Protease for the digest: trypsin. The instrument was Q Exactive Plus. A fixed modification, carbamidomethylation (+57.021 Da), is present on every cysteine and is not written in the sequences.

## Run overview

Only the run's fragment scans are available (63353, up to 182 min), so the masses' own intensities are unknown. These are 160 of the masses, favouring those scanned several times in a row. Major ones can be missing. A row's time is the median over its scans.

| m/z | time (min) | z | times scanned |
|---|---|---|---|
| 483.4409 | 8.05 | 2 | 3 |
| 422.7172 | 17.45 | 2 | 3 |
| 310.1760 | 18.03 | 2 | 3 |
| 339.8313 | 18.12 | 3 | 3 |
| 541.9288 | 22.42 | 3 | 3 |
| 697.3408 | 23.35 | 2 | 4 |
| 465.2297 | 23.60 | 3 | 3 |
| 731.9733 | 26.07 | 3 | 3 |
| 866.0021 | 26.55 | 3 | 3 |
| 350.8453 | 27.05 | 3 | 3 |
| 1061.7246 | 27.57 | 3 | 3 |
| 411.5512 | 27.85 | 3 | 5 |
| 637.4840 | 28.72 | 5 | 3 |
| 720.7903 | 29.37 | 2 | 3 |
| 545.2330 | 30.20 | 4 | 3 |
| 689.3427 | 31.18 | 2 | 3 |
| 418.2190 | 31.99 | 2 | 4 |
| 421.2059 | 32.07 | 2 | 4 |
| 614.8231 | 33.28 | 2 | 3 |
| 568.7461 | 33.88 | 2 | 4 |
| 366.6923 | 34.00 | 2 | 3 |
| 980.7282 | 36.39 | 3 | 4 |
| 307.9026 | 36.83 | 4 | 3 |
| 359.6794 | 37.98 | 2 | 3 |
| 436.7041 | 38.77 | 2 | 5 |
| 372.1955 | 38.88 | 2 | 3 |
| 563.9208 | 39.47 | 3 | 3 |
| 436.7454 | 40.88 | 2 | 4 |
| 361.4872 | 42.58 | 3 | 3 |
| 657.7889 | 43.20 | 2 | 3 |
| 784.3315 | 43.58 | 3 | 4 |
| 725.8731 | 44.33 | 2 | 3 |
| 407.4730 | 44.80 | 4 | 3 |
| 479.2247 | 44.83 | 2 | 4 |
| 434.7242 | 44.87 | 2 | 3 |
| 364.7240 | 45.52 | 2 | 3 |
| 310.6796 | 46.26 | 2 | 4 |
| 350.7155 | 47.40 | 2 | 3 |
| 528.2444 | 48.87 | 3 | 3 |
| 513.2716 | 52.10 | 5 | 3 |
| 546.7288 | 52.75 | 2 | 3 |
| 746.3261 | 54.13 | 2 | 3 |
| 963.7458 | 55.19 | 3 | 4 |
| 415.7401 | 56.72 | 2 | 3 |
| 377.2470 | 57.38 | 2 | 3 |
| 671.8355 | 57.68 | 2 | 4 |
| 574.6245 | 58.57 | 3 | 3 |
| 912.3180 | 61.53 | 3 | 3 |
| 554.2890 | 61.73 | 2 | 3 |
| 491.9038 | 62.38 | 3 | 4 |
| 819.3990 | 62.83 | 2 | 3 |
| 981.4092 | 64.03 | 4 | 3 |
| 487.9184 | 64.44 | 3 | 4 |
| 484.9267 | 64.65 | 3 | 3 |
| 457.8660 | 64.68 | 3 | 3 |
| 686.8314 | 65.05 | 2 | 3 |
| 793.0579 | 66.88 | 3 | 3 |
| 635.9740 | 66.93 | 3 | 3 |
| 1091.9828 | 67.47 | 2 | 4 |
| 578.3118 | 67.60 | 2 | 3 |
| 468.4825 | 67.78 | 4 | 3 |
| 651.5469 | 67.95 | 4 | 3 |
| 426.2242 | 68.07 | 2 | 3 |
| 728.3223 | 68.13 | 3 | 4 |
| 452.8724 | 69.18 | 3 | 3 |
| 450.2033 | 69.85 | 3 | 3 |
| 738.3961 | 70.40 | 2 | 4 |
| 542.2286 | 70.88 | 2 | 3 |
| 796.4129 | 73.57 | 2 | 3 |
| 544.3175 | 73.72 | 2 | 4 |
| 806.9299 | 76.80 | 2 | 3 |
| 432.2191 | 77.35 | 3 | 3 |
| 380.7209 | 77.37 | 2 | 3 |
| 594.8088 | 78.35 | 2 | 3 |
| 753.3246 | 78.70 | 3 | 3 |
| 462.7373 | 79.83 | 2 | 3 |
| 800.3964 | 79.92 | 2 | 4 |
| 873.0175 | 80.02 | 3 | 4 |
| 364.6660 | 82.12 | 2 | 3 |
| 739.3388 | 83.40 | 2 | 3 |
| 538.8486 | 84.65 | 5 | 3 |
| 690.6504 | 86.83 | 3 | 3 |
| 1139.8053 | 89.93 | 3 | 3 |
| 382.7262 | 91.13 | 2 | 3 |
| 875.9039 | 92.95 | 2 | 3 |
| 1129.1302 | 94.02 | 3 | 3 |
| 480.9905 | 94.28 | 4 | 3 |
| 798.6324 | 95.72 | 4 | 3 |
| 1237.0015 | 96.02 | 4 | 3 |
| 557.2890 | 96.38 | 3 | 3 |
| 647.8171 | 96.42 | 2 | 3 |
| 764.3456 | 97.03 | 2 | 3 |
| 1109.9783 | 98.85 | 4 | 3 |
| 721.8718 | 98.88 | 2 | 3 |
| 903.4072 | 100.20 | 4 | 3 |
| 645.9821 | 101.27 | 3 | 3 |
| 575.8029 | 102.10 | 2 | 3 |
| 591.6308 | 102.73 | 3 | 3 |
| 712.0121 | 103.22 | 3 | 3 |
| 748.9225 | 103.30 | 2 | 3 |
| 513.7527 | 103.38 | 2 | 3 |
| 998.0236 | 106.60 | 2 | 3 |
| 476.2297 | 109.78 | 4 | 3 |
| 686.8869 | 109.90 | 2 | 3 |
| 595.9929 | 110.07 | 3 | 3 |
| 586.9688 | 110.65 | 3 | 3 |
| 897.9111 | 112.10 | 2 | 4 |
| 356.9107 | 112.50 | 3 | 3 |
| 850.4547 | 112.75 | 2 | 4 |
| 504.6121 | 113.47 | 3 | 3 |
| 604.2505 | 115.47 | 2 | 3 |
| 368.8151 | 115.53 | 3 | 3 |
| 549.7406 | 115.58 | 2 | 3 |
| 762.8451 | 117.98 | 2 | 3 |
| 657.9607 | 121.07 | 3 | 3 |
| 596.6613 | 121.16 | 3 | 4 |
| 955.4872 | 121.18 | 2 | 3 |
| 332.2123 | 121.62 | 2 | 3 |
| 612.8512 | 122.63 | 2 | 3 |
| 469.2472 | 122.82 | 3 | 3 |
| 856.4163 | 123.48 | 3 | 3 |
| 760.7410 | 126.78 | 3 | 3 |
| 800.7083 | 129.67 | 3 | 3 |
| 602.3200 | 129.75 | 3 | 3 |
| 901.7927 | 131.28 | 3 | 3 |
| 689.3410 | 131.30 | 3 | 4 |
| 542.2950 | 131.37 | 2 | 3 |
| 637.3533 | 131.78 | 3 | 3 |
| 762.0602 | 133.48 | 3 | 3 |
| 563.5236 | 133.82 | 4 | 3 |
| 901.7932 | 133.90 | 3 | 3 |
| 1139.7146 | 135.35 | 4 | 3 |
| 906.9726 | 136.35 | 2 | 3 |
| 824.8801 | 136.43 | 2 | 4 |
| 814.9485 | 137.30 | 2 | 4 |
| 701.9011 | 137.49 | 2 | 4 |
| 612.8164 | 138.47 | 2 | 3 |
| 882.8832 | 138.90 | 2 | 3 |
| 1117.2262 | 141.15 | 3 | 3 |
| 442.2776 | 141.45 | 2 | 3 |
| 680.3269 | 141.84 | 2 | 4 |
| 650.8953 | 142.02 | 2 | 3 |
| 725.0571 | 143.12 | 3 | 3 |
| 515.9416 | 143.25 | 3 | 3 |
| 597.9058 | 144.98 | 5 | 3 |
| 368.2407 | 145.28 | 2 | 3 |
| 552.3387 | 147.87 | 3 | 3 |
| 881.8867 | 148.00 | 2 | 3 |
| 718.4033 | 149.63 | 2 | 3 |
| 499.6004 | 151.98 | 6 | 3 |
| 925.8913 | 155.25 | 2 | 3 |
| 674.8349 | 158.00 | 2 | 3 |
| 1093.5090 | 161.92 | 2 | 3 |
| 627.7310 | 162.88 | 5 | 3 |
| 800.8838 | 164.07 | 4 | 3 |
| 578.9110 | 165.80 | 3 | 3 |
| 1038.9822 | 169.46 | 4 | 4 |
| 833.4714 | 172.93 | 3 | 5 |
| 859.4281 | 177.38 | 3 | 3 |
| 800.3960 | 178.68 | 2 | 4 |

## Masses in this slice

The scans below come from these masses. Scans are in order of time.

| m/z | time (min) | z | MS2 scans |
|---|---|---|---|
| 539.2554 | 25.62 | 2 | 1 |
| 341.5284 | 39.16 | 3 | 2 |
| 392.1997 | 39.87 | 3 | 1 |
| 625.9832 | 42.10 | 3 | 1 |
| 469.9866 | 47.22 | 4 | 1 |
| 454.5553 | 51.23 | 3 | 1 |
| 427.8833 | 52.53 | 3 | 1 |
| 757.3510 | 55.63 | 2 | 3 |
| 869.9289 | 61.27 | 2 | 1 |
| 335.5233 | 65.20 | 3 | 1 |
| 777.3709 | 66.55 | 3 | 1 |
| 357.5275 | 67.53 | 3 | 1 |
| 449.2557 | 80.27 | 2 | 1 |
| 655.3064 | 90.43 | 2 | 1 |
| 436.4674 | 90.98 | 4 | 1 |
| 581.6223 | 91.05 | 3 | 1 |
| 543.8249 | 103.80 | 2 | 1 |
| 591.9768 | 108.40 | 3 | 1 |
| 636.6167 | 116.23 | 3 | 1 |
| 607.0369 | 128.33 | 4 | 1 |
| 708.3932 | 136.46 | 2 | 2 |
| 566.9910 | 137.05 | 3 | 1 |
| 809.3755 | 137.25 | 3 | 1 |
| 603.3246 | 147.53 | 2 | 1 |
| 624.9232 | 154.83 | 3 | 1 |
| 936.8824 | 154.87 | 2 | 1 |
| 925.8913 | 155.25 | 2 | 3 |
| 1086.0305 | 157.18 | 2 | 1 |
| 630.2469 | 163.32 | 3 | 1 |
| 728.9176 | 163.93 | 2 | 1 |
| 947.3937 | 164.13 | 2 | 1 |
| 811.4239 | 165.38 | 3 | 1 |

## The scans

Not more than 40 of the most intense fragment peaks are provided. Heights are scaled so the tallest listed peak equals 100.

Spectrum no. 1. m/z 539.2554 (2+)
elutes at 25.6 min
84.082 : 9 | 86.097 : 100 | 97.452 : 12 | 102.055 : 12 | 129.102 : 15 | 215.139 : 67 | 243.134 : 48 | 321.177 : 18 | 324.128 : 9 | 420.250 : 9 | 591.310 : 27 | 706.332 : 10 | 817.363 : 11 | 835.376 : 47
Marked peaks:
321.18,y3 +SSK
420.25,y4 +V
591.31,y6 +GN
706.33,y7 +D
835.38,y8 +E
243.13,b2 +LE
129.10,y1-H2O
817.36,y8-H2O
215.14,a2
84.08,Imm-K-NH3
86.10,Imm-L/I
102.06,Imm-E
Proposed peptides:
1. LEEDGNVSSK | 99%

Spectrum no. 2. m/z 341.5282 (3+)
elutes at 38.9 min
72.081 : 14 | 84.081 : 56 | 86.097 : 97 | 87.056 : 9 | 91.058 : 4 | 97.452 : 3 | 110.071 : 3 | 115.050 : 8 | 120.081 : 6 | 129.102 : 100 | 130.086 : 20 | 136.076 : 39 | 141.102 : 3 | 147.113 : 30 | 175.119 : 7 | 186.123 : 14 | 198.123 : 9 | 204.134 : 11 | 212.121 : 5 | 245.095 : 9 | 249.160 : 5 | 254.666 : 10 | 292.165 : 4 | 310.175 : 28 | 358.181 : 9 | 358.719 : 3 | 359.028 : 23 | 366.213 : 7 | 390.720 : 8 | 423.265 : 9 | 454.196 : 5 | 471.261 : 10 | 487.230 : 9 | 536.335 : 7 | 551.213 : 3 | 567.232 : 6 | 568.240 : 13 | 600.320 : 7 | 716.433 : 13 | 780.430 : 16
Marked peaks:
147.11,y1 +K
310.18,y2 +Y
423.27,y3 +I
536.34,y4 +I
780.43,y6 +PM[Oxidation]
390.72,y6²⁺
115.05,b2 +GG
487.23,b5 +KPM[Oxidation]
600.32,b6 +I
129.10,y1-H2O
130.09,y1-NH3
292.17,y2-H2O
716.43,y6-CH4SO
358.72,y6-CH4SO²⁺
87.06,a2
186.12,internal-GK
245.10,internal-PM[Oxidation]
358.18,internal-PM[Oxidation]I
471.26,internal-PM[Oxidation]II
84.08,Imm-K-NH3
86.10,Imm-L/I
136.08,Imm-Y
Proposed peptides:
1. GGKPM[Oxidation]IIYK | 95%

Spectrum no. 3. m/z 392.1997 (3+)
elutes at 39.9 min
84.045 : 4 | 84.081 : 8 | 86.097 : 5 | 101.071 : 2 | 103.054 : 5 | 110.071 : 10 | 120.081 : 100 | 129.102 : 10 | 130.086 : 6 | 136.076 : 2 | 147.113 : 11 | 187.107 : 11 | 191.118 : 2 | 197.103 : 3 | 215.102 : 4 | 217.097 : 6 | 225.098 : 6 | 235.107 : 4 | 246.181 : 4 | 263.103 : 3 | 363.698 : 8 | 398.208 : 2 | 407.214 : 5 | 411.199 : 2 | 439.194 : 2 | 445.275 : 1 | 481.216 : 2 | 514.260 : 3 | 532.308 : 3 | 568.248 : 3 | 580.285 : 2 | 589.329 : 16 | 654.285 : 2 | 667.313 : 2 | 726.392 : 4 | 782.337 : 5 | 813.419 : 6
Marked peaks:
147.11,y1 +K
246.18,y2 +V
445.28,y4 +AQ
532.31,y5 +S
589.33,y6 +G
726.39,y7 +H
363.70,y7²⁺
813.42,y8 +S
407.21,y8²⁺
514.26,y10²⁺ +DV
263.10,b2 +FD
129.10,y1-H2O
130.09,y1-NH3
398.21,y8-H2O²⁺
568.25,b5-H2O
235.11,a2
187.11,internal-VS
197.10,internal-SH-CO
215.10,internal-DV
225.10,internal-SH
439.19,internal-DVSH
84.05,Imm-Q-NH3
84.08,Imm-K-NH3
101.07,Imm-Q
110.07,Imm-H
120.08,Imm-F
Proposed peptides:
1. FDVSHGSAQVK | 99%

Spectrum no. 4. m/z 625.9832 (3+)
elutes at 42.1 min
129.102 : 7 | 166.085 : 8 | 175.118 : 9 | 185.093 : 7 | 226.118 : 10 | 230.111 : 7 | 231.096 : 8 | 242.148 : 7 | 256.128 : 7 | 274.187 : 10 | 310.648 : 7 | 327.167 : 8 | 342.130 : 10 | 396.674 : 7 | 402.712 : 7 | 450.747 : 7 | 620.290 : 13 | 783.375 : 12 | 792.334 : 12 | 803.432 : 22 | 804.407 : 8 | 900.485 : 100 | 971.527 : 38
Marked peaks:
175.12,y1 +R
803.43,y7
900.49,y8 +P
450.75,y8²⁺
971.53,y9 +A
792.33,b7
396.67,b7²⁺
226.12,internal-APG
230.11,internal-QT
620.29,internal-PRDNH
Proposed peptides:
1. GDPRDNHLAPGQQTTLR | 90%

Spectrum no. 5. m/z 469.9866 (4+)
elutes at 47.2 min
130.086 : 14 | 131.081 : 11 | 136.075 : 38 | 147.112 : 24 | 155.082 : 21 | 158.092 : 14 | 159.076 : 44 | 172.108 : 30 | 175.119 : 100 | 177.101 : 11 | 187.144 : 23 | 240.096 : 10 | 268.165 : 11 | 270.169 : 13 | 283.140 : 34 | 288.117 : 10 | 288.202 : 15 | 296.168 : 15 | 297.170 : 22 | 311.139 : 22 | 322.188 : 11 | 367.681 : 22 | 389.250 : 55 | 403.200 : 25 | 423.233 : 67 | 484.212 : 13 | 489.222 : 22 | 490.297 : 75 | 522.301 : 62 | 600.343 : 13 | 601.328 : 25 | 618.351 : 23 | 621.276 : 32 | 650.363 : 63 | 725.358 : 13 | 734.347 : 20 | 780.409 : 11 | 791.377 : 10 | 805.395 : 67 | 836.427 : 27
Marked peaks:
175.12,y1 +R
288.20,y2 +L
389.25,y3 +T
490.30,y4 +T
618.35,y5 +Q
489.22,b9²⁺
158.09,y1-NH3
600.34,y5-H2O
601.33,y5-NH3
283.14,internal-PGQ
322.19,internal-HLA
484.21,internal-DPRD
621.28,internal-PRDN[Deamidated]H
Proposed peptides:
1. GDPRDN[Deamidated]HLAPGQQTTLR | 75%
2. something unlisted | 25%

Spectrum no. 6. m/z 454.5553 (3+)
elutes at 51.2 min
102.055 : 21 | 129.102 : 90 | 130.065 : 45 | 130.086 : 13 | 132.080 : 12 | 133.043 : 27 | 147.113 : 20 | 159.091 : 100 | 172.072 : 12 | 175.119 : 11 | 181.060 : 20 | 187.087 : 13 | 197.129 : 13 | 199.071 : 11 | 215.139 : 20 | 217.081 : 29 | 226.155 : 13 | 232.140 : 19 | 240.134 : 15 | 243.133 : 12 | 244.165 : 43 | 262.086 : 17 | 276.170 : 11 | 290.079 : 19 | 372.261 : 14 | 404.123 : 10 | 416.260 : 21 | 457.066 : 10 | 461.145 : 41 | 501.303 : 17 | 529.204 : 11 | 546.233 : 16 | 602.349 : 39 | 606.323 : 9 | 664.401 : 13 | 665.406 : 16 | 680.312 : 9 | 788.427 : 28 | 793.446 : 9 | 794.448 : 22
Marked peaks:
147.11,y1 +K
244.17,y2 +P
372.26,y3 +K
501.30,y4 +E
602.35,y5 +T
788.43,y6 +W
290.08,b2 +CE
404.12,b3 +N
461.15,b4 +G
129.10,y1-H2O
130.09,y1-NH3
226.16,y2-H2O
133.04,a1
262.09,a2
172.07,internal-NG
102.06,Imm-E
159.09,Imm-W
Proposed peptides:
1. CENGIWTEKPK | 99%

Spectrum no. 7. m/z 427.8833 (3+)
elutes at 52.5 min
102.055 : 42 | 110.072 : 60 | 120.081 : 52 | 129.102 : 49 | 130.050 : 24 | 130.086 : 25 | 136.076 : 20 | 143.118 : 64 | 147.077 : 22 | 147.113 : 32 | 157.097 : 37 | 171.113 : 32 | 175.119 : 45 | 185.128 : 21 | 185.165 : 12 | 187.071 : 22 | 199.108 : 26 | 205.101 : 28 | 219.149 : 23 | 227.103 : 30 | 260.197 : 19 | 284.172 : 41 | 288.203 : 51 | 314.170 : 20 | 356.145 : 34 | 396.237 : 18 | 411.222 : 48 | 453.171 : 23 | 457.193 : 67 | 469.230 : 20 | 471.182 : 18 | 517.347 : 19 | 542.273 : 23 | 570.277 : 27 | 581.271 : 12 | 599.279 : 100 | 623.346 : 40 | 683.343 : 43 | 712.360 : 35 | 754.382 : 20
Marked peaks:
147.11,y1 +K
284.17,y2 +H
599.28,y5 +GEE
712.36,y6 +L
542.27,y9²⁺ +EEI
199.11,b2 +TP
457.19,b4 +EE
570.28,b5 +I
129.10,y1-H2O
130.09,y1-NH3
581.27,y5-H2O
469.23,y8-NH3²⁺
171.11,a2
356.15,internal-PEE
453.17,internal-GEEH
102.06,Imm-E
110.07,Imm-H
Proposed peptides:
1. TPEEILGEEHK | 99%

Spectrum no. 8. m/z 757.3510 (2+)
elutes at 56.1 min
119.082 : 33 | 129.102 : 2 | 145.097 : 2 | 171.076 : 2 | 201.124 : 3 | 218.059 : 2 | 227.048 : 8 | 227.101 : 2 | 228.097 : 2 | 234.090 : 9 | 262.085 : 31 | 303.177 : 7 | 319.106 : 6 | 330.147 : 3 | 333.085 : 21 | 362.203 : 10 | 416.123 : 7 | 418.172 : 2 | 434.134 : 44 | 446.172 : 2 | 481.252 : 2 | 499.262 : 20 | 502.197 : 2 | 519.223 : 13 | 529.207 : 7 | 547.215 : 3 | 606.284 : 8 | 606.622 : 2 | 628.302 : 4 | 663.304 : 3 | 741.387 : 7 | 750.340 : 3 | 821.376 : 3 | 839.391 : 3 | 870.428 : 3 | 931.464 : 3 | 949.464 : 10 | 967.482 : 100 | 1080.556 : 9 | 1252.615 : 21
Marked peaks:
362.20,y4
499.26,y5 +H
628.30,y6 +E
741.39,y7 +L
870.43,y8 +E
967.48,y9 +P
1080.56,y10 +I
1252.62,y12 +GD
262.09,b2 +TC
319.11,b3 +G
434.13,b4 +D
547.22,b5 +I
129.10,y1-H2O
201.12,y2-NH3
481.25,y5-H2O
949.46,y9-H2O
416.12,b4-H2O
529.21,b5-H2O
234.09,a2
519.22,a5
218.06,internal-CG
227.10,internal-PE
333.09,internal-CGD
446.17,internal-CGDI
606.28,internal-PELEH
663.30,internal-PELEHG
Proposed peptides:
1. TCGDIPELEHGSAK | 99%

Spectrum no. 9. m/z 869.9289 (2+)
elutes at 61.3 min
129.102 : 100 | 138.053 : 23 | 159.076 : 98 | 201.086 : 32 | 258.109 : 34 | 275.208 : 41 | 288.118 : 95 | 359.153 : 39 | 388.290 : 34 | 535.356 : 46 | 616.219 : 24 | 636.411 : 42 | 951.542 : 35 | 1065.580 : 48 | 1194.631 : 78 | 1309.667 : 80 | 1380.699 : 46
Marked peaks:
275.21,y2 +KK
388.29,y3 +I
535.36,y4 +F
636.41,y5 +T
951.54,y8 +SEV
1065.58,y9 +N
1194.63,y10 +E
1309.67,y11 +D
1380.70,y12 +A
159.08,b2 +TG
288.12,b3 +E
359.15,b4 +A
129.10,y1-H2O
201.09,internal-EA
258.11,internal-GEA
Proposed peptides:
1. TGEAADENSEVTFIKK | 99%

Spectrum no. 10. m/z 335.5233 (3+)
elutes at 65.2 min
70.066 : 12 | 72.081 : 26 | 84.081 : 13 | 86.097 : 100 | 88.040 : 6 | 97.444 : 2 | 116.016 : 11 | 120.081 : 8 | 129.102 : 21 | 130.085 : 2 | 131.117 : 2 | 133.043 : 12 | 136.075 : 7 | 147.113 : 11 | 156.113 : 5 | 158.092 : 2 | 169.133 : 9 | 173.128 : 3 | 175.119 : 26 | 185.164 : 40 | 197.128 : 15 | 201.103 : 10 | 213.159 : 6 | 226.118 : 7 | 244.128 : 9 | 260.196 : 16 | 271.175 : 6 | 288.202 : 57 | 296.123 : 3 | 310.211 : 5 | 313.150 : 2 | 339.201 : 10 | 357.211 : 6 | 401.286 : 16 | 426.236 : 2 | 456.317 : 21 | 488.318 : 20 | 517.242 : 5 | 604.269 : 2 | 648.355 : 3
Marked peaks:
175.12,y1 +R
288.20,y2 +I
401.29,y3 +L
488.32,y4 +S
648.36,y5 +C
244.13,b2 +DK
357.21,b3 +L
517.24,b4 +C
604.27,b5 +S
158.09,y1-NH3
271.18,y2-NH3
226.12,b2-H2O
339.20,b3-H2O
88.04,a1
84.08,Imm-K-NH3
86.10,Imm-L/I
133.04,Imm-C(cam)
Proposed peptides:
1. DKLCSLIR | 99%

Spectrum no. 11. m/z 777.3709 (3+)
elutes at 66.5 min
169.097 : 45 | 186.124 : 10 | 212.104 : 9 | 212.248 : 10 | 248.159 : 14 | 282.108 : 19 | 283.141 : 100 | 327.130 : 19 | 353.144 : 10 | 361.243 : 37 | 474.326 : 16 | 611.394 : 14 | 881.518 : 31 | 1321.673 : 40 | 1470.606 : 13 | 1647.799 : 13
Marked peaks:
248.16,y2 +TK
361.24,y3 +L
474.33,y4 +I
881.52,y8
1321.67,y12
1647.80,y15 +PDN
282.11,b3-H2O
353.14,b4-H2O
169.10,internal-PA
212.10,internal-NP
283.14,internal-PAN
327.13,internal-PDN
Proposed peptides:
1. DSPANPTPDNPNNDGNVHILTK | 90%

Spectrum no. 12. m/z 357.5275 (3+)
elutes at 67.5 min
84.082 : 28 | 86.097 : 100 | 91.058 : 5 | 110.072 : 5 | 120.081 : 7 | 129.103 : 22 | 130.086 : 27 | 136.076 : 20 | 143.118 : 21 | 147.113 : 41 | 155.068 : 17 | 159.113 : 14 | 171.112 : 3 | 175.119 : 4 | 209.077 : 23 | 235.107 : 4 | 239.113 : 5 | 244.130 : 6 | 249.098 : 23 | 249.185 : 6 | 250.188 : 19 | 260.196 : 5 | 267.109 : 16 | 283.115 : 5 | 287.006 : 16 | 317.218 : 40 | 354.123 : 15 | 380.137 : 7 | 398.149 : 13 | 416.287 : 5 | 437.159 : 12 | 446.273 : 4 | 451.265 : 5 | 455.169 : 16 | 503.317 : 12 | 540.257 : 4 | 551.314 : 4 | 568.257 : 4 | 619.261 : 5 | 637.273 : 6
Marked peaks:
147.11,y1 +K
260.20,y2 +I
317.22,y3 +G
159.11,y3²⁺
416.29,y4 +V
503.32,y5 +S
267.11,b2 +EH
398.15,b3 +M
455.17,b4 +G
568.26,b5 +L
129.10,y1-H2O
130.09,y1-NH3
249.10,b2-H2O
380.14,b3-H2O
437.16,b4-H2O
637.27,b6-H2O
239.11,a2
540.26,a5
143.12,internal-GL-CO
171.11,internal-GL
244.13,internal-SVG
84.08,Imm-K-NH3
86.10,Imm-L/I
110.07,Imm-H
Proposed peptides:
1. EHMGLSVGIK | 99%

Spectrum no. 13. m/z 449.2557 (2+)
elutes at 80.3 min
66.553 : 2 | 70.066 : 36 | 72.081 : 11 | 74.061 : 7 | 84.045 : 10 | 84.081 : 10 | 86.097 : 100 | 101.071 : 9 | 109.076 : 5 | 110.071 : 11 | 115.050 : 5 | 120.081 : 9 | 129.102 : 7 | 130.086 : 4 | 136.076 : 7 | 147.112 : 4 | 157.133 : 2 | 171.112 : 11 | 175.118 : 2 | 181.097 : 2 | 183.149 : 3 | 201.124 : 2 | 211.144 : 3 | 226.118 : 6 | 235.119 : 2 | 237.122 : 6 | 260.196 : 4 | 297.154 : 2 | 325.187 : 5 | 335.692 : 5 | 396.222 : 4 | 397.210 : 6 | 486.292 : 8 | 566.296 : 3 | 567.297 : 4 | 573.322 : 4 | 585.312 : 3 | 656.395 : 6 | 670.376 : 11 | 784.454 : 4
Marked peaks:
147.11,y1 +K
486.29,y4 +PIE
573.32,y5 +S
670.38,y6 +P
335.69,y6²⁺
115.05,b1 +[Carbamyl]-A
325.19,b3 +LP
129.10,y1-H2O
130.09,y1-NH3
183.15,internal-LP-CO
211.14,internal-LP
70.07,Imm-P
84.05,Imm-E-H2O
84.08,Imm-K-NH3
86.10,Imm-L/I
Proposed peptides:
1. [Carbamyl]-ALPSPIEK | 90%

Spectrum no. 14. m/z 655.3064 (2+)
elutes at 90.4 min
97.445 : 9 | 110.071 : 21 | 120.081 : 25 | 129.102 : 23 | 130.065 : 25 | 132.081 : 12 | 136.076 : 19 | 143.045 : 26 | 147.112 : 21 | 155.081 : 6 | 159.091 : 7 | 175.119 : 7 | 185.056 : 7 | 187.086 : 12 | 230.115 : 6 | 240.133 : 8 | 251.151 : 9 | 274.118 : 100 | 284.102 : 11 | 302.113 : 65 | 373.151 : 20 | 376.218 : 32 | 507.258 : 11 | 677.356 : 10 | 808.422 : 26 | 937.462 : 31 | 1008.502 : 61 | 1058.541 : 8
Marked peaks:
147.11,y1 +K
376.22,y3 +TQ
507.26,y4 +M
808.42,y7 +STL
937.46,y8 +E
1008.50,y9 +A
302.11,b2 +DW
373.15,b3 +A
129.10,y1-H2O
284.10,b2-H2O
274.12,a2
230.12,internal-TQ
159.09,Imm-W
Proposed peptides:
1. DWAESTLMTQK | 99%

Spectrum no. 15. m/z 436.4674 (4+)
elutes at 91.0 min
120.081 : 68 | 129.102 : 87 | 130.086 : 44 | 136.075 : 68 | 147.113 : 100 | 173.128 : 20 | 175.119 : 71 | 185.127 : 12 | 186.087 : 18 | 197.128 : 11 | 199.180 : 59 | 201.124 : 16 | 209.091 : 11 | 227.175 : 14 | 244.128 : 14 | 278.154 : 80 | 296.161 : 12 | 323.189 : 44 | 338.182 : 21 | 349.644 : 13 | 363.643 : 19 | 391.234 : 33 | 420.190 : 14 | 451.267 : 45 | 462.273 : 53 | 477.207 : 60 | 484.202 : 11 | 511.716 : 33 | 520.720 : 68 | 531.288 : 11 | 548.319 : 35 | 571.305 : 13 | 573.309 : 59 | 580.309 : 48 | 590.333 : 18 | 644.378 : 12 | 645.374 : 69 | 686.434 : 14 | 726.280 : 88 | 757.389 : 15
Marked peaks:
147.11,y1 +K
278.15,y2 +M
391.23,y3 +L
462.27,y4 +A
590.33,y5 +Q
726.28,b6
363.64,b6²⁺
420.19,b7²⁺ +L
477.21,b8²⁺ +N
520.72,b9²⁺ +S
129.10,y1-H2O
130.09,y1-NH3
573.31,y5-NH3
511.72,b9-H2O²⁺
173.13,internal-SL-CO
185.13,internal-AL
201.12,internal-SL
Proposed peptides:
1. SDDRDHLNSLQALMK | 99%

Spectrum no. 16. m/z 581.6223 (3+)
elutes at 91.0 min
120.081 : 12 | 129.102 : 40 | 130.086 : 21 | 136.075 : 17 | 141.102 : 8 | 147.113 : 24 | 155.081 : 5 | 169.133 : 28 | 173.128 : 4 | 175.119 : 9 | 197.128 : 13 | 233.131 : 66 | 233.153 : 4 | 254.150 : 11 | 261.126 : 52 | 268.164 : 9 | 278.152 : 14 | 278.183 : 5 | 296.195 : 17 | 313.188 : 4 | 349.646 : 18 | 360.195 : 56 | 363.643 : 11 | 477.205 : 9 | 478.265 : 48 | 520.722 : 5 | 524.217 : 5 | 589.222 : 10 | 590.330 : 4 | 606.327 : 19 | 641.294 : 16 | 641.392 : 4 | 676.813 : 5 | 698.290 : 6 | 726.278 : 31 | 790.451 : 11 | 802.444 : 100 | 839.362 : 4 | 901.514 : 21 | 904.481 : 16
Same neutral mass as scan 15, in a different charge state and at about the same time. The peaks in common include scan 15's b6, b6²⁺, b8²⁺, b9²⁺, y1, y2 and y5.
Marked peaks:
147.11,y1 +K
278.15,y2 +M
590.33,y5 +QAL
790.45,y7 +SL
589.22,b5
726.28,b6 +H
363.64,b6²⁺
839.36,b7 +L
477.21,b8²⁺ +N
520.72,b9²⁺ +S
641.29,b11²⁺ +LQ
676.81,b12²⁺ +A
129.10,y1-H2O
130.09,y1-NH3
261.13,y2-NH3
313.19,internal-LQA
524.22,internal-DRDH
Proposed peptides:
1. SDDRDHLNSLQALMK | 99%

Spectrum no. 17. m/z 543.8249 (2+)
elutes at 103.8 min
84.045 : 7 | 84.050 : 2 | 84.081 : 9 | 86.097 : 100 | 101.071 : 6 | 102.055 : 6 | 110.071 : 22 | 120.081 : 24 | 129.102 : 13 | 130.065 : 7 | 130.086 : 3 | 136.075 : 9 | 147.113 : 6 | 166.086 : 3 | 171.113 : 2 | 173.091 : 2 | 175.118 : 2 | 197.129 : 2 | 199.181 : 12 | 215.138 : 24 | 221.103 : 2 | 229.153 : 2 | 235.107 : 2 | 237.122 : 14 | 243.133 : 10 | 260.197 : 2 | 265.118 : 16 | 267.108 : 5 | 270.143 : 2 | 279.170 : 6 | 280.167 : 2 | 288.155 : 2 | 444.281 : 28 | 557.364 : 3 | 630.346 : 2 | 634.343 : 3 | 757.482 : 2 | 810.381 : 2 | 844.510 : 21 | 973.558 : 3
Marked peaks:
147.11,y1 +K
260.20,y2 +L
444.28,y4 +PS
557.36,y5 +L
757.48,y7 +SL
844.51,y8 +S
973.56,y9 +E
243.13,b2 +IE
129.10,y1-H2O
130.09,y1-NH3
215.14,a2
270.14,internal-SSL-H2O
288.16,internal-SSL
84.05,Imm-E-H2O
84.08,Imm-K-NH3
86.10,Imm-L/I
102.06,Imm-E
Proposed peptides:
1. IESSLLPSLK | 99%

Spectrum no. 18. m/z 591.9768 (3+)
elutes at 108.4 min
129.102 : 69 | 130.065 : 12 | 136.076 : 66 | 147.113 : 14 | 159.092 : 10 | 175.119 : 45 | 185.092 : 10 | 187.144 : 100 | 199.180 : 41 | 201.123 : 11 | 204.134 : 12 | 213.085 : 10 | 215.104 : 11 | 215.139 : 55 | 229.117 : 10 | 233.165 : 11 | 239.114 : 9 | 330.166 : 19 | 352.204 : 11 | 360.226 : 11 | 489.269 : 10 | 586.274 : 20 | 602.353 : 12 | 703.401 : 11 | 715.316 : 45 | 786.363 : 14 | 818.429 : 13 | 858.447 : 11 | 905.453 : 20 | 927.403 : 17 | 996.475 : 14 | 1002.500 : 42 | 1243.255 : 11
Marked peaks:
147.11,y1 +K
360.23,y3 +NV
489.27,y4 +E
602.35,y5 +I
703.40,y6 +T
352.20,y6²⁺
818.43,y7 +D
905.45,y8 +S
215.14,b2 +TI
129.10,y1-H2O
187.14,a2
330.17,internal-TLD
Proposed peptides:
1. TITLDVEPSDTIENVK | 99%

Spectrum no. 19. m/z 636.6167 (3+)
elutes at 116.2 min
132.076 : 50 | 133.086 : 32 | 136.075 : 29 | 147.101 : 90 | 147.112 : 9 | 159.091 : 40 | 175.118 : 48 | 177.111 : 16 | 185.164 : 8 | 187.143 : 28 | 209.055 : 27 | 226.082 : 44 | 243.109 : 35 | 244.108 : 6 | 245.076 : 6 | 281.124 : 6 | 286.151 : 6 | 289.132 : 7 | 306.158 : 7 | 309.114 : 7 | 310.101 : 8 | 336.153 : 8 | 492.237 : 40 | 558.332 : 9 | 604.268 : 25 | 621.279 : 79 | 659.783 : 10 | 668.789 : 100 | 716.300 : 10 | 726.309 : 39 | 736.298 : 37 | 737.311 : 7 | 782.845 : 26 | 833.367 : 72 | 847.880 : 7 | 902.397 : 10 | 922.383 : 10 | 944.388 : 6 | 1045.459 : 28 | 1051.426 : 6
Marked peaks:
175.12,y1 +R
306.16,y2 +M
492.24,y3 +W
621.28,y4 +E
736.30,y5 +D
922.38,y6 +W
1051.43,y7 +E
604.27,y8²⁺ +R
668.79,y9²⁺ +E
726.31,y10²⁺ +D
782.85,y11²⁺ +L
833.37,y12²⁺ +T
243.11,b2 +NQ
289.13,y2-NH3
659.78,y9-H2O²⁺
226.08,b2-NH3
245.08,internal-DE
286.15,internal-ER
159.09,Imm-W
Proposed peptides:
1. NQTLDEREWDEWMR | 99%

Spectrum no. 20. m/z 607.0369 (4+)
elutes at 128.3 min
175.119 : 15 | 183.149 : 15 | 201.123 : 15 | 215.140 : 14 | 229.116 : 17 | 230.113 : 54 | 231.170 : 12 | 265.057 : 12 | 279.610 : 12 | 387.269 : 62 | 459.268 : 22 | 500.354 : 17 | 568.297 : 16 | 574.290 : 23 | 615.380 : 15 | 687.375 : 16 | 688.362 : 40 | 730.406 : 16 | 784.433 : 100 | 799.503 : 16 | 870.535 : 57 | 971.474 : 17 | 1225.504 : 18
Marked peaks:
175.12,y1 +R
387.27,y3 +LV
500.35,y4 +I
615.38,y5 +D
730.41,y6 +D
Proposed peptides:
1. NNHNMLQEEDLIDEDDILVR | 90%

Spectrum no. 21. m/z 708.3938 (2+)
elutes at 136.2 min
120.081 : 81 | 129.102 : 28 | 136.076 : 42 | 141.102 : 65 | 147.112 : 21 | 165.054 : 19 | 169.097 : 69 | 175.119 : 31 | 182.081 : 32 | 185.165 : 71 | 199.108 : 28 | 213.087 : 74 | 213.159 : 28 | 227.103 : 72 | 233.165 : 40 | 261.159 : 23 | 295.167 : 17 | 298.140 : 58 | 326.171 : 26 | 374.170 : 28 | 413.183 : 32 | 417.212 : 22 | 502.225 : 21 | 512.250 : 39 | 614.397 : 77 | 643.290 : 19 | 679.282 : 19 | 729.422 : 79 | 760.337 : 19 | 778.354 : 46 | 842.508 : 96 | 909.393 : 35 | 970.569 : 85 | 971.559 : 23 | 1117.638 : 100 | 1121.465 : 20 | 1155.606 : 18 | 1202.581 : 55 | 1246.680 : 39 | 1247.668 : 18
Marked peaks: none
Proposed peptides: not identified

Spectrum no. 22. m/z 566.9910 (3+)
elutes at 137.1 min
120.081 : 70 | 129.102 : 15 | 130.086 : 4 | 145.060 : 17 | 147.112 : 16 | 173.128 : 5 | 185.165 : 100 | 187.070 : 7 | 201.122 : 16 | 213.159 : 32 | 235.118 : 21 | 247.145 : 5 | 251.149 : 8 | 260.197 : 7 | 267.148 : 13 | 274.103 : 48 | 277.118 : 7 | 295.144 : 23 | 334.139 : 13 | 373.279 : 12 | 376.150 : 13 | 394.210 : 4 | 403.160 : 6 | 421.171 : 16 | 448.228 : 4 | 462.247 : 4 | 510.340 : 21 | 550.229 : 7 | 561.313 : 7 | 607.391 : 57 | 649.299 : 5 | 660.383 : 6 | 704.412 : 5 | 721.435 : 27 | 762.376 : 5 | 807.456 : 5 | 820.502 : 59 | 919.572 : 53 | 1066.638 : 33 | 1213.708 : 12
Marked peaks:
147.11,y1 +K
260.20,y2 +L
373.28,y3 +L
510.34,y4 +H
607.39,y5 +P
721.44,y6 +N
820.50,y7 +V
919.57,y8 +V
1066.64,y9 +F
1213.71,y10 +F
213.16,b2 +VL
129.10,y1-H2O
130.09,y1-NH3
704.41,y6-NH3
762.38,b7-H2O
185.17,a2
561.31,precursor-NH3³⁺
145.06,internal-SG
173.13,internal-LS-CO
187.07,internal-GE
201.12,internal-LS
235.12,internal-PH
247.15,internal-FV
251.15,internal-HL
267.15,internal-FF-CO
274.10,internal-SGE
277.12,internal-EF
295.14,internal-FF
334.14,internal-GEF
394.21,internal-FFV
421.17,internal-SGEF
448.23,internal-VNPH
462.25,internal-NPHL
120.08,Imm-F
Proposed peptides:
1. VLSGEFFVVNPHLLK | 99%

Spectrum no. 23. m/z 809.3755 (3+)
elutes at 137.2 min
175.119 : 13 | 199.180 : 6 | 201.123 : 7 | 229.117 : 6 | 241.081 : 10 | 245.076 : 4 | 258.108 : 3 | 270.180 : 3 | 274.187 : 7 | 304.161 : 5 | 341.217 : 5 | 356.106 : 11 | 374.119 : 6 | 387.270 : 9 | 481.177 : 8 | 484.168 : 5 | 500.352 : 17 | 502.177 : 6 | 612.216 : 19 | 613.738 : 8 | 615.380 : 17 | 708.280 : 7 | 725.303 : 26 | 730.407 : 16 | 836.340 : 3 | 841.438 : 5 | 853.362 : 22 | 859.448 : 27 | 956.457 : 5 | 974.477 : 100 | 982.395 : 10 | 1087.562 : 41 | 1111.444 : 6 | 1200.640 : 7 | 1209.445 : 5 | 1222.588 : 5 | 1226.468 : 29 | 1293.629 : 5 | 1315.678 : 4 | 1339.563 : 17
Marked peaks:
175.12,y1 +R
274.19,y2 +V
387.27,y3 +L
500.35,y4 +I
615.38,y5 +D
730.41,y6 +D
859.45,y7 +E
974.48,y8 +D
1087.56,y9 +I
1200.64,y10 +L
1315.68,y11 +D
481.18,b4
612.22,b5 +M
725.30,b6 +L
853.36,b7 +Q
982.40,b8 +E
1111.44,b9 +E
1226.47,b10 +D
613.74,b10²⁺
1339.56,b11 +L
841.44,y7-H2O
956.46,y8-H2O
708.28,b6-NH3
836.34,b7-NH3
1209.45,b10-NH3
201.12,internal-DL-CO
229.12,internal-DL
245.08,internal-ED
258.11,internal-QE
356.11,internal-EED-H2O
374.12,internal-EED
502.18,internal-QEED
Proposed peptides:
1. NNHN[Deamidated]MLQEEDLIDEDDILVR | 45%
2. NN[Deamidated]HNMLQEEDLIDEDDILVR | 40%
3. N[Deamidated]NHNMLQEEDLIDEDDILVR | 15%

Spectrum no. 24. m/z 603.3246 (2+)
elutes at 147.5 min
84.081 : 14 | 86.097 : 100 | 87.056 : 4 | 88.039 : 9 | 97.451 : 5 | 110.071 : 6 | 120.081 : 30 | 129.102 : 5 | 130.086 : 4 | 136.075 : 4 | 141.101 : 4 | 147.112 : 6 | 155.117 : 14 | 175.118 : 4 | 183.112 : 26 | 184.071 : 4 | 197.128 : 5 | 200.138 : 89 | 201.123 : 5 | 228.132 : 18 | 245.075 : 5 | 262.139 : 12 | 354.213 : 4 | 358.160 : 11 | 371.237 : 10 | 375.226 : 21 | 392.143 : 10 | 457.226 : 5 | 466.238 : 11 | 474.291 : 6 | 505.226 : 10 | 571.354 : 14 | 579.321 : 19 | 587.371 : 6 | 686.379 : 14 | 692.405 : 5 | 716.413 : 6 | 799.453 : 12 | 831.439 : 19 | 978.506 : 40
Marked peaks:
147.11,y1 +K
262.14,y2 +D
375.23,y3 +L
474.29,y4 +V
587.37,y5 +L
716.41,y6 +E
978.51,y8 +FD
228.13,b2 +NL
831.44,b7
129.10,y1-H2O
130.09,y1-NH3
87.06,a1
200.14,a2
245.08,internal-DE
358.16,internal-DEL
392.14,internal-FDE
457.23,internal-DELV
505.23,internal-LFDE
84.08,Imm-K-NH3
86.10,Imm-L/I
88.04,Imm-D
120.08,Imm-F
Proposed peptides:
1. NLFDELVLDK | 99%

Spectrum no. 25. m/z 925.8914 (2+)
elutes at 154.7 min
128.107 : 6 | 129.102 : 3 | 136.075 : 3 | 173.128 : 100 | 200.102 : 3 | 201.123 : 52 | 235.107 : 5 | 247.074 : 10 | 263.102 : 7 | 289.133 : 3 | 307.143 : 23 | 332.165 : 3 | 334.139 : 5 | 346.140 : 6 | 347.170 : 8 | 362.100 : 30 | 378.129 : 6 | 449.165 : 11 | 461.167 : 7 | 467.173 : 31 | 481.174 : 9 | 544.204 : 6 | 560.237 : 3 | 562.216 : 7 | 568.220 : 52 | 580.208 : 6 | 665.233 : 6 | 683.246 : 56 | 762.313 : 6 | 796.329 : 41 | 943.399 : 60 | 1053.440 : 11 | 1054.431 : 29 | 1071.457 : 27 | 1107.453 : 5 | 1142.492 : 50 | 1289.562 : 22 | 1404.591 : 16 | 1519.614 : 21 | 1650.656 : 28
Marked peaks:
307.14,y2 +CK
467.17,y3 +C
568.22,y4 +T
683.25,y5 +D
796.33,y6 +L
943.40,y7 +F
1071.46,y8 +Q
1142.49,y9 +A
1289.56,y10 +F
1404.59,y11 +D
1519.61,y12 +D
1650.66,y13 +M
201.12,b2 +TV
332.17,b3 +M
562.22,b5 +DD
129.10,y1-H2O
289.13,y2-H2O
449.17,y3-H2O
665.23,y5-H2O
1053.44,y8-H2O
1054.43,y8-NH3
544.20,b5-H2O
762.31,b7-H2O
173.13,a2
200.10,internal-AQ
235.11,internal-DF-CO
247.07,internal-MD
263.10,internal-DF
334.14,internal-DFA
346.14,internal-VMD
347.17,internal-FAQ
362.10,internal-MDD
378.13,internal-DDF
461.17,internal-VMDD
Proposed peptides:
1. TVMDDFAQFLDTCCK | 99%

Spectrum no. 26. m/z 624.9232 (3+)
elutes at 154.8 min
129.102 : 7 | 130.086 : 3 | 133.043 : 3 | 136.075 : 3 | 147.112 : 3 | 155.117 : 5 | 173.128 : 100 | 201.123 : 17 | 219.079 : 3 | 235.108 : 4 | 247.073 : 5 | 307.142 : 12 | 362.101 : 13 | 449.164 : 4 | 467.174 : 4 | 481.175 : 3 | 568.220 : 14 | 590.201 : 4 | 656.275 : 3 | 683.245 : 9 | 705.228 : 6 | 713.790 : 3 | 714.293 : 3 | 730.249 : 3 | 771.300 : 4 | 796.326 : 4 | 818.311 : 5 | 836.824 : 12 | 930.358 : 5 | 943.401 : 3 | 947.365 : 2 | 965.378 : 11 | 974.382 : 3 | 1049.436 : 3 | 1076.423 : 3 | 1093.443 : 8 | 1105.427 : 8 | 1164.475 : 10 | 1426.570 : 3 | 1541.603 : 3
Compared with scan 25, the neutral mass is about 21.98 Da heavier. The peaks in common include scan 25's b2, y2, y3 and y4. Shifted by that mass: that scan's y5 to 705.23, y6 to 818.31, y7 to 965.38, y8 to 1093.44, y9 to 1164.48.
Marked peaks:
147.11,y1 +K
307.14,y2 +C
467.17,y3 +C
568.22,y4 +T
705.23,y5 +D[Cation:Na]
818.31,y6 +L
965.38,y7 +F
1093.44,y8 +Q
1164.48,y9 +A
656.28,y10²⁺ +F
1426.57,y11 +D
713.79,y11²⁺
1541.60,y12 +D
771.30,y12²⁺
836.82,y13²⁺ +M
201.12,b2 +TV
129.10,y1-H2O
130.09,y1-NH3
449.16,y3-H2O
947.37,y7-H2O
1076.42,y8-NH3
173.13,a2
219.08,internal-MD-CO
247.07,internal-MD
362.10,internal-MDD
133.04,Imm-C(cam)
714.29,y11²⁺+i
Proposed peptides:
1. TVMDDFAQFLDTCCK, carrying a sodium ion in place of a proton (+21.982 Da) at an undetermined site | 90%

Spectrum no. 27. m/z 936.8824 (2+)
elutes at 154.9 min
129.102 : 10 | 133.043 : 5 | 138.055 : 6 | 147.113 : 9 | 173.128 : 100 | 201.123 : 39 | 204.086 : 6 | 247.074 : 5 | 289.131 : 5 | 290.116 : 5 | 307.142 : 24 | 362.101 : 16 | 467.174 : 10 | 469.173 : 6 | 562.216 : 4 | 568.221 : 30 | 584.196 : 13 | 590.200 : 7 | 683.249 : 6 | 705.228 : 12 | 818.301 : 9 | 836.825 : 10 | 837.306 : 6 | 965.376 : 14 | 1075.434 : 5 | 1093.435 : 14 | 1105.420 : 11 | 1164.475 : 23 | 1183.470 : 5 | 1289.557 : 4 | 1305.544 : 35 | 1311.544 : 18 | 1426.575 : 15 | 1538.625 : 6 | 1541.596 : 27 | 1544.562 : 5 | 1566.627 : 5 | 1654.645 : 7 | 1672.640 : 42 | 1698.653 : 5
Marked peaks: none
Proposed peptides: unassigned

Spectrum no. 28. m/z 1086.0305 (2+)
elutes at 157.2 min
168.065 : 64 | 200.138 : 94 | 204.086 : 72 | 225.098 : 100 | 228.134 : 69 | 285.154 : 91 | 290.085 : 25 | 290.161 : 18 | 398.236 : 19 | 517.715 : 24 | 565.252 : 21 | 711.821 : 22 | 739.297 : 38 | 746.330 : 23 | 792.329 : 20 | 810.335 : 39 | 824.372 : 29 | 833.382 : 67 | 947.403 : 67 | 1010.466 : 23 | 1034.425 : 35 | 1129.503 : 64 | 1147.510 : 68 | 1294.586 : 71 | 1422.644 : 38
Marked peaks:
225.10,b2 +HS
739.30,b7
810.34,b8 +A
1034.43,b10 +HS
517.72,b10²⁺
1147.51,b11 +I
1294.59,b12 +F
1422.64,b13 +Q
711.82,b13²⁺
833.38,b16²⁺ +SVG
792.33,b8-H2O
1129.50,b11-H2O
565.25,b11-H2O²⁺
746.33,b14-H2O²⁺
824.37,b16-H2O²⁺
200.14,internal-IN-CO
228.13,internal-IN
285.15,internal-GIN
398.24,internal-GINI
Proposed peptides:
1. HSLGDNDAHSIFQSVGINIF | 90%

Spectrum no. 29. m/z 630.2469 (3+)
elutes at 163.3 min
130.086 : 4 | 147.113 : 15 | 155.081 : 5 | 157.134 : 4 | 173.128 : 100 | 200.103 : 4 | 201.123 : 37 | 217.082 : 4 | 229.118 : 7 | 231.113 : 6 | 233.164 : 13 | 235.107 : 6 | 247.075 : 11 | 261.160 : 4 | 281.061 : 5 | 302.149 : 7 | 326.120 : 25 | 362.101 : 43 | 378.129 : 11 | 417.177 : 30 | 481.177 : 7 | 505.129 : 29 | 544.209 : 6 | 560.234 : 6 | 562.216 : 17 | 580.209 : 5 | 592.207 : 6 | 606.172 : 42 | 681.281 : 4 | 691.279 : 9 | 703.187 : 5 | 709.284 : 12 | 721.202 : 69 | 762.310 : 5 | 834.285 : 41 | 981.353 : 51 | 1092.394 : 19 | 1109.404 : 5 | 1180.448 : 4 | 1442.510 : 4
Compared with scan 25, this peptide measures about 37.95 Da heavier. The peaks in common include scan 25's b2 and b5. Shifted by that mass: that scan's y5 to 721.20, y6 to 834.29, y7 to 981.35, y8 to 1109.40, y9 to 1180.45.
Marked peaks:
147.11,y1 +K
721.20,y5
834.29,y6 +L
981.35,y7 +F
1109.40,y8 +Q
1180.45,y9 +A
1442.51,y11 +DF
201.12,b2 +TV
562.22,b5 +MDD
709.28,b6 +F
130.09,y1-NH3
703.19,y5-H2O
1092.39,y8-NH3
544.21,b5-H2O
691.28,b6-H2O
762.31,b7-H2O
173.13,a2
200.10,internal-AQ
233.16,internal-FL-CO
247.08,internal-MD
261.16,internal-FL
362.10,internal-MDD
378.13,internal-DDF
Proposed peptides:
1. TVMDDFAQFLDTCCK + a calcium ion in place of two protons (+37.947 Da) (site open) | 90%

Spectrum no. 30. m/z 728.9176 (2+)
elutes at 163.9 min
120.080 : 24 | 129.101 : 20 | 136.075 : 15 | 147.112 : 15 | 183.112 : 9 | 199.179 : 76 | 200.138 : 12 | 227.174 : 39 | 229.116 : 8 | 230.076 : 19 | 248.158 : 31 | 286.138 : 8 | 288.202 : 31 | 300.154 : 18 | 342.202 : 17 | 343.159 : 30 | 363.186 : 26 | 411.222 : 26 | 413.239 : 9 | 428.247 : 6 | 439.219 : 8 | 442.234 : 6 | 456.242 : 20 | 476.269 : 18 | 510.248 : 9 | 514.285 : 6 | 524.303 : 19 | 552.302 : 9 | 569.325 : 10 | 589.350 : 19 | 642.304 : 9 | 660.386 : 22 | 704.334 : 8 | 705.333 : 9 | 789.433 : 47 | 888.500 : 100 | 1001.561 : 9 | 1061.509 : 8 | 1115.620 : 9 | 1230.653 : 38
Marked peaks:
147.11,y1 +K
248.16,y2 +T
363.19,y3 +D
476.27,y4 +L
589.35,y5 +L
660.39,y6 +A
789.43,y7 +E
888.50,y8 +V
1115.62,y10 +NI
1230.65,y11 +D
227.17,b2 +LL
342.20,b3 +D
456.24,b4 +N
569.33,b5 +I
129.10,y1-H2O
439.22,b4-NH3
552.30,b5-NH3
199.18,a2
428.25,a4
229.12,internal-LD
230.08,internal-DN
300.15,internal-VEA
343.16,internal-LDN
413.24,internal-IVEA
Proposed peptides:
1. LLDNIVEALLDTK | 99%

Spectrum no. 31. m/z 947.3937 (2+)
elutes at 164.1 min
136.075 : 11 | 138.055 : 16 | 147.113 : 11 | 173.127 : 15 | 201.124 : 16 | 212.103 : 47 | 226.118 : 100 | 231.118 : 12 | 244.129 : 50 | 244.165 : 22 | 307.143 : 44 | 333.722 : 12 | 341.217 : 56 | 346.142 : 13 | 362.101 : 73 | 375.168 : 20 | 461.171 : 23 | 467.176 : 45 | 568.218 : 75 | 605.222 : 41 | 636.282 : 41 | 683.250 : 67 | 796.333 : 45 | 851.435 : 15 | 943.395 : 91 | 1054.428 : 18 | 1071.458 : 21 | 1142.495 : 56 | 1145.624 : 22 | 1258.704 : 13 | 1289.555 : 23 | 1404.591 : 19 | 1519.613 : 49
Compared with scan 25, this peptide measures about 43.00 Da heavier. The peaks in common include scan 25's y5, y6, y7, y8, y9, y10, y11 and y12. Shifted by that mass: that scan's b2 to 244.13, b3 to 375.17, b5 to 605.22.
Marked peaks:
147.11,y1 +K
307.14,y2 +C
467.18,y3 +C
568.22,y4 +T
683.25,y5 +D
796.33,y6 +L
943.40,y7 +F
1071.46,y8 +Q
1142.50,y9 +A
1289.56,y10 +F
1404.59,y11 +D
1519.61,y12 +D
244.13,b2 +[Carbamyl]-TV
375.17,b3 +M
605.22,b5 +DD
1054.43,y8-NH3
636.28,y10-H2O²⁺
226.12,b2-H2O
231.12,internal-VM
346.14,internal-VMD
362.10,internal-MDD
461.17,internal-VMDD
Proposed peptides:
1. [Carbamyl]-TVMDDFAQFLDTCCK | 90%

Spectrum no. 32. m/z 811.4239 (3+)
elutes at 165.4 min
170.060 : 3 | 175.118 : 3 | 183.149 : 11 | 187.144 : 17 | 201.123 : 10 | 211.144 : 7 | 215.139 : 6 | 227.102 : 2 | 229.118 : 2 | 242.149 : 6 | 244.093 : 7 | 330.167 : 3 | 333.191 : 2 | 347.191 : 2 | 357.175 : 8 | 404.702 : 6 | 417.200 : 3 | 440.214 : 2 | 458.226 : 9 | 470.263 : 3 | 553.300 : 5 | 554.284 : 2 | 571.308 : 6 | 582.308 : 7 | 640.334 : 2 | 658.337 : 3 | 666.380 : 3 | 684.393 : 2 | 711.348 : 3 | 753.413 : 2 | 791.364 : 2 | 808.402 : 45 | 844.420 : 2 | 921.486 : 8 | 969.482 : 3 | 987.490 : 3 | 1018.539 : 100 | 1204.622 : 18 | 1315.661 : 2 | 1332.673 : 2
Marked peaks:
175.12,y1 +R
582.31,y4 +MYL
711.35,y5 +E
808.40,y6 +P
404.70,y6²⁺
921.49,y7 +L
1018.54,y8 +P
1204.62,y9 +W
1332.67,y10 +Q
215.14,b2 +TI
330.17,b3 +D
458.23,b4 +Q
571.31,b5 +I
684.39,b6 +L
987.49,b9 +SSE
791.36,y6-NH3
1315.66,y10-NH3
658.34,y10-NH3²⁺
440.21,b4-H2O
553.30,b5-H2O
554.28,b5-NH3
666.38,b6-H2O
753.41,b7-H2O
969.48,b9-H2O
187.14,a2
183.15,internal-PL-CO
201.12,internal-LS
211.14,internal-PL
227.10,internal-PE
229.12,internal-ID
242.15,internal-QI
244.09,internal-DQ
357.18,internal-IDQ
417.20,internal-LSSE
470.26,internal-IDQI
Proposed peptides:
1. TIDQILSSELQWPLPEMYLR | 99%

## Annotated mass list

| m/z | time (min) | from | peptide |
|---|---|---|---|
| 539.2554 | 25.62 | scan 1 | LEEDGNVSSK |
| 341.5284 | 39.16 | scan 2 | GGKPM[Oxidation]IIYK |
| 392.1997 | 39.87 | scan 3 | FDVSHGSAQVK |
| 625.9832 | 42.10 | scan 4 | GDPRDNHLAPGQQTTLR |
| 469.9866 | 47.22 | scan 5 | GDPRDN[Deamidated]HLAPGQQTTLR (uncertain) |
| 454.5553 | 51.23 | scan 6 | CENGIWTEKPK |
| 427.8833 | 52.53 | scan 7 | TPEEILGEEHK |
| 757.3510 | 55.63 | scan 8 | TCGDIPELEHGSAK |
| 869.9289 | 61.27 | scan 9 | TGEAADENSEVTFIKK |
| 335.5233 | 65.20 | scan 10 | DKLCSLIR |
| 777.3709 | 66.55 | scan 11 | DSPANPTPDNPNNDGNVHILTK |
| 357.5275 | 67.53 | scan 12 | EHMGLSVGIK |
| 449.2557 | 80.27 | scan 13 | [Carbamyl]-ALPSPIEK |
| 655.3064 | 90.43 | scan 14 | DWAESTLMTQK |
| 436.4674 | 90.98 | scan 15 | SDDRDHLNSLQALMK |
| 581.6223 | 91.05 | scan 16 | SDDRDHLNSLQALMK |
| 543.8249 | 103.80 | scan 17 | IESSLLPSLK |
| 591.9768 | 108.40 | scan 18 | TITLDVEPSDTIENVK |
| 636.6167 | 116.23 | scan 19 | NQTLDEREWDEWMR |
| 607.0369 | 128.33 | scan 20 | NNHNMLQEEDLIDEDDILVR |
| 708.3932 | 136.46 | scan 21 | unknown |
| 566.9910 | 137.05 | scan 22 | VLSGEFFVVNPHLLK |
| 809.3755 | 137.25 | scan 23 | NNHN[Deamidated]MLQEEDLIDEDDILVR (site uncertain) |
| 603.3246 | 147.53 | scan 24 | NLFDELVLDK |
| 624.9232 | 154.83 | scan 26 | TVMDDFAQFLDTCCK plus a sodium ion in place of a proton (+21.982 Da), site not determined |
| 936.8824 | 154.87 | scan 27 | unknown |
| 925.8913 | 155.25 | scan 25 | TVMDDFAQFLDTCCK |
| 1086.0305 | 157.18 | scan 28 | HSLGDNDAHSIFQSVGINIF |
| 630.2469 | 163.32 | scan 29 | TVMDDFAQFLDTCCK with a calcium ion in place of two protons (+37.947 Da) (unlocalised) |
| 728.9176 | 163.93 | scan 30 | LLDNIVEALLDTK |
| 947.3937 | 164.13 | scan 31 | [Carbamyl]-TVMDDFAQFLDTCCK |
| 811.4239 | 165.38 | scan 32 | TIDQILSSELQWPLPEMYLR |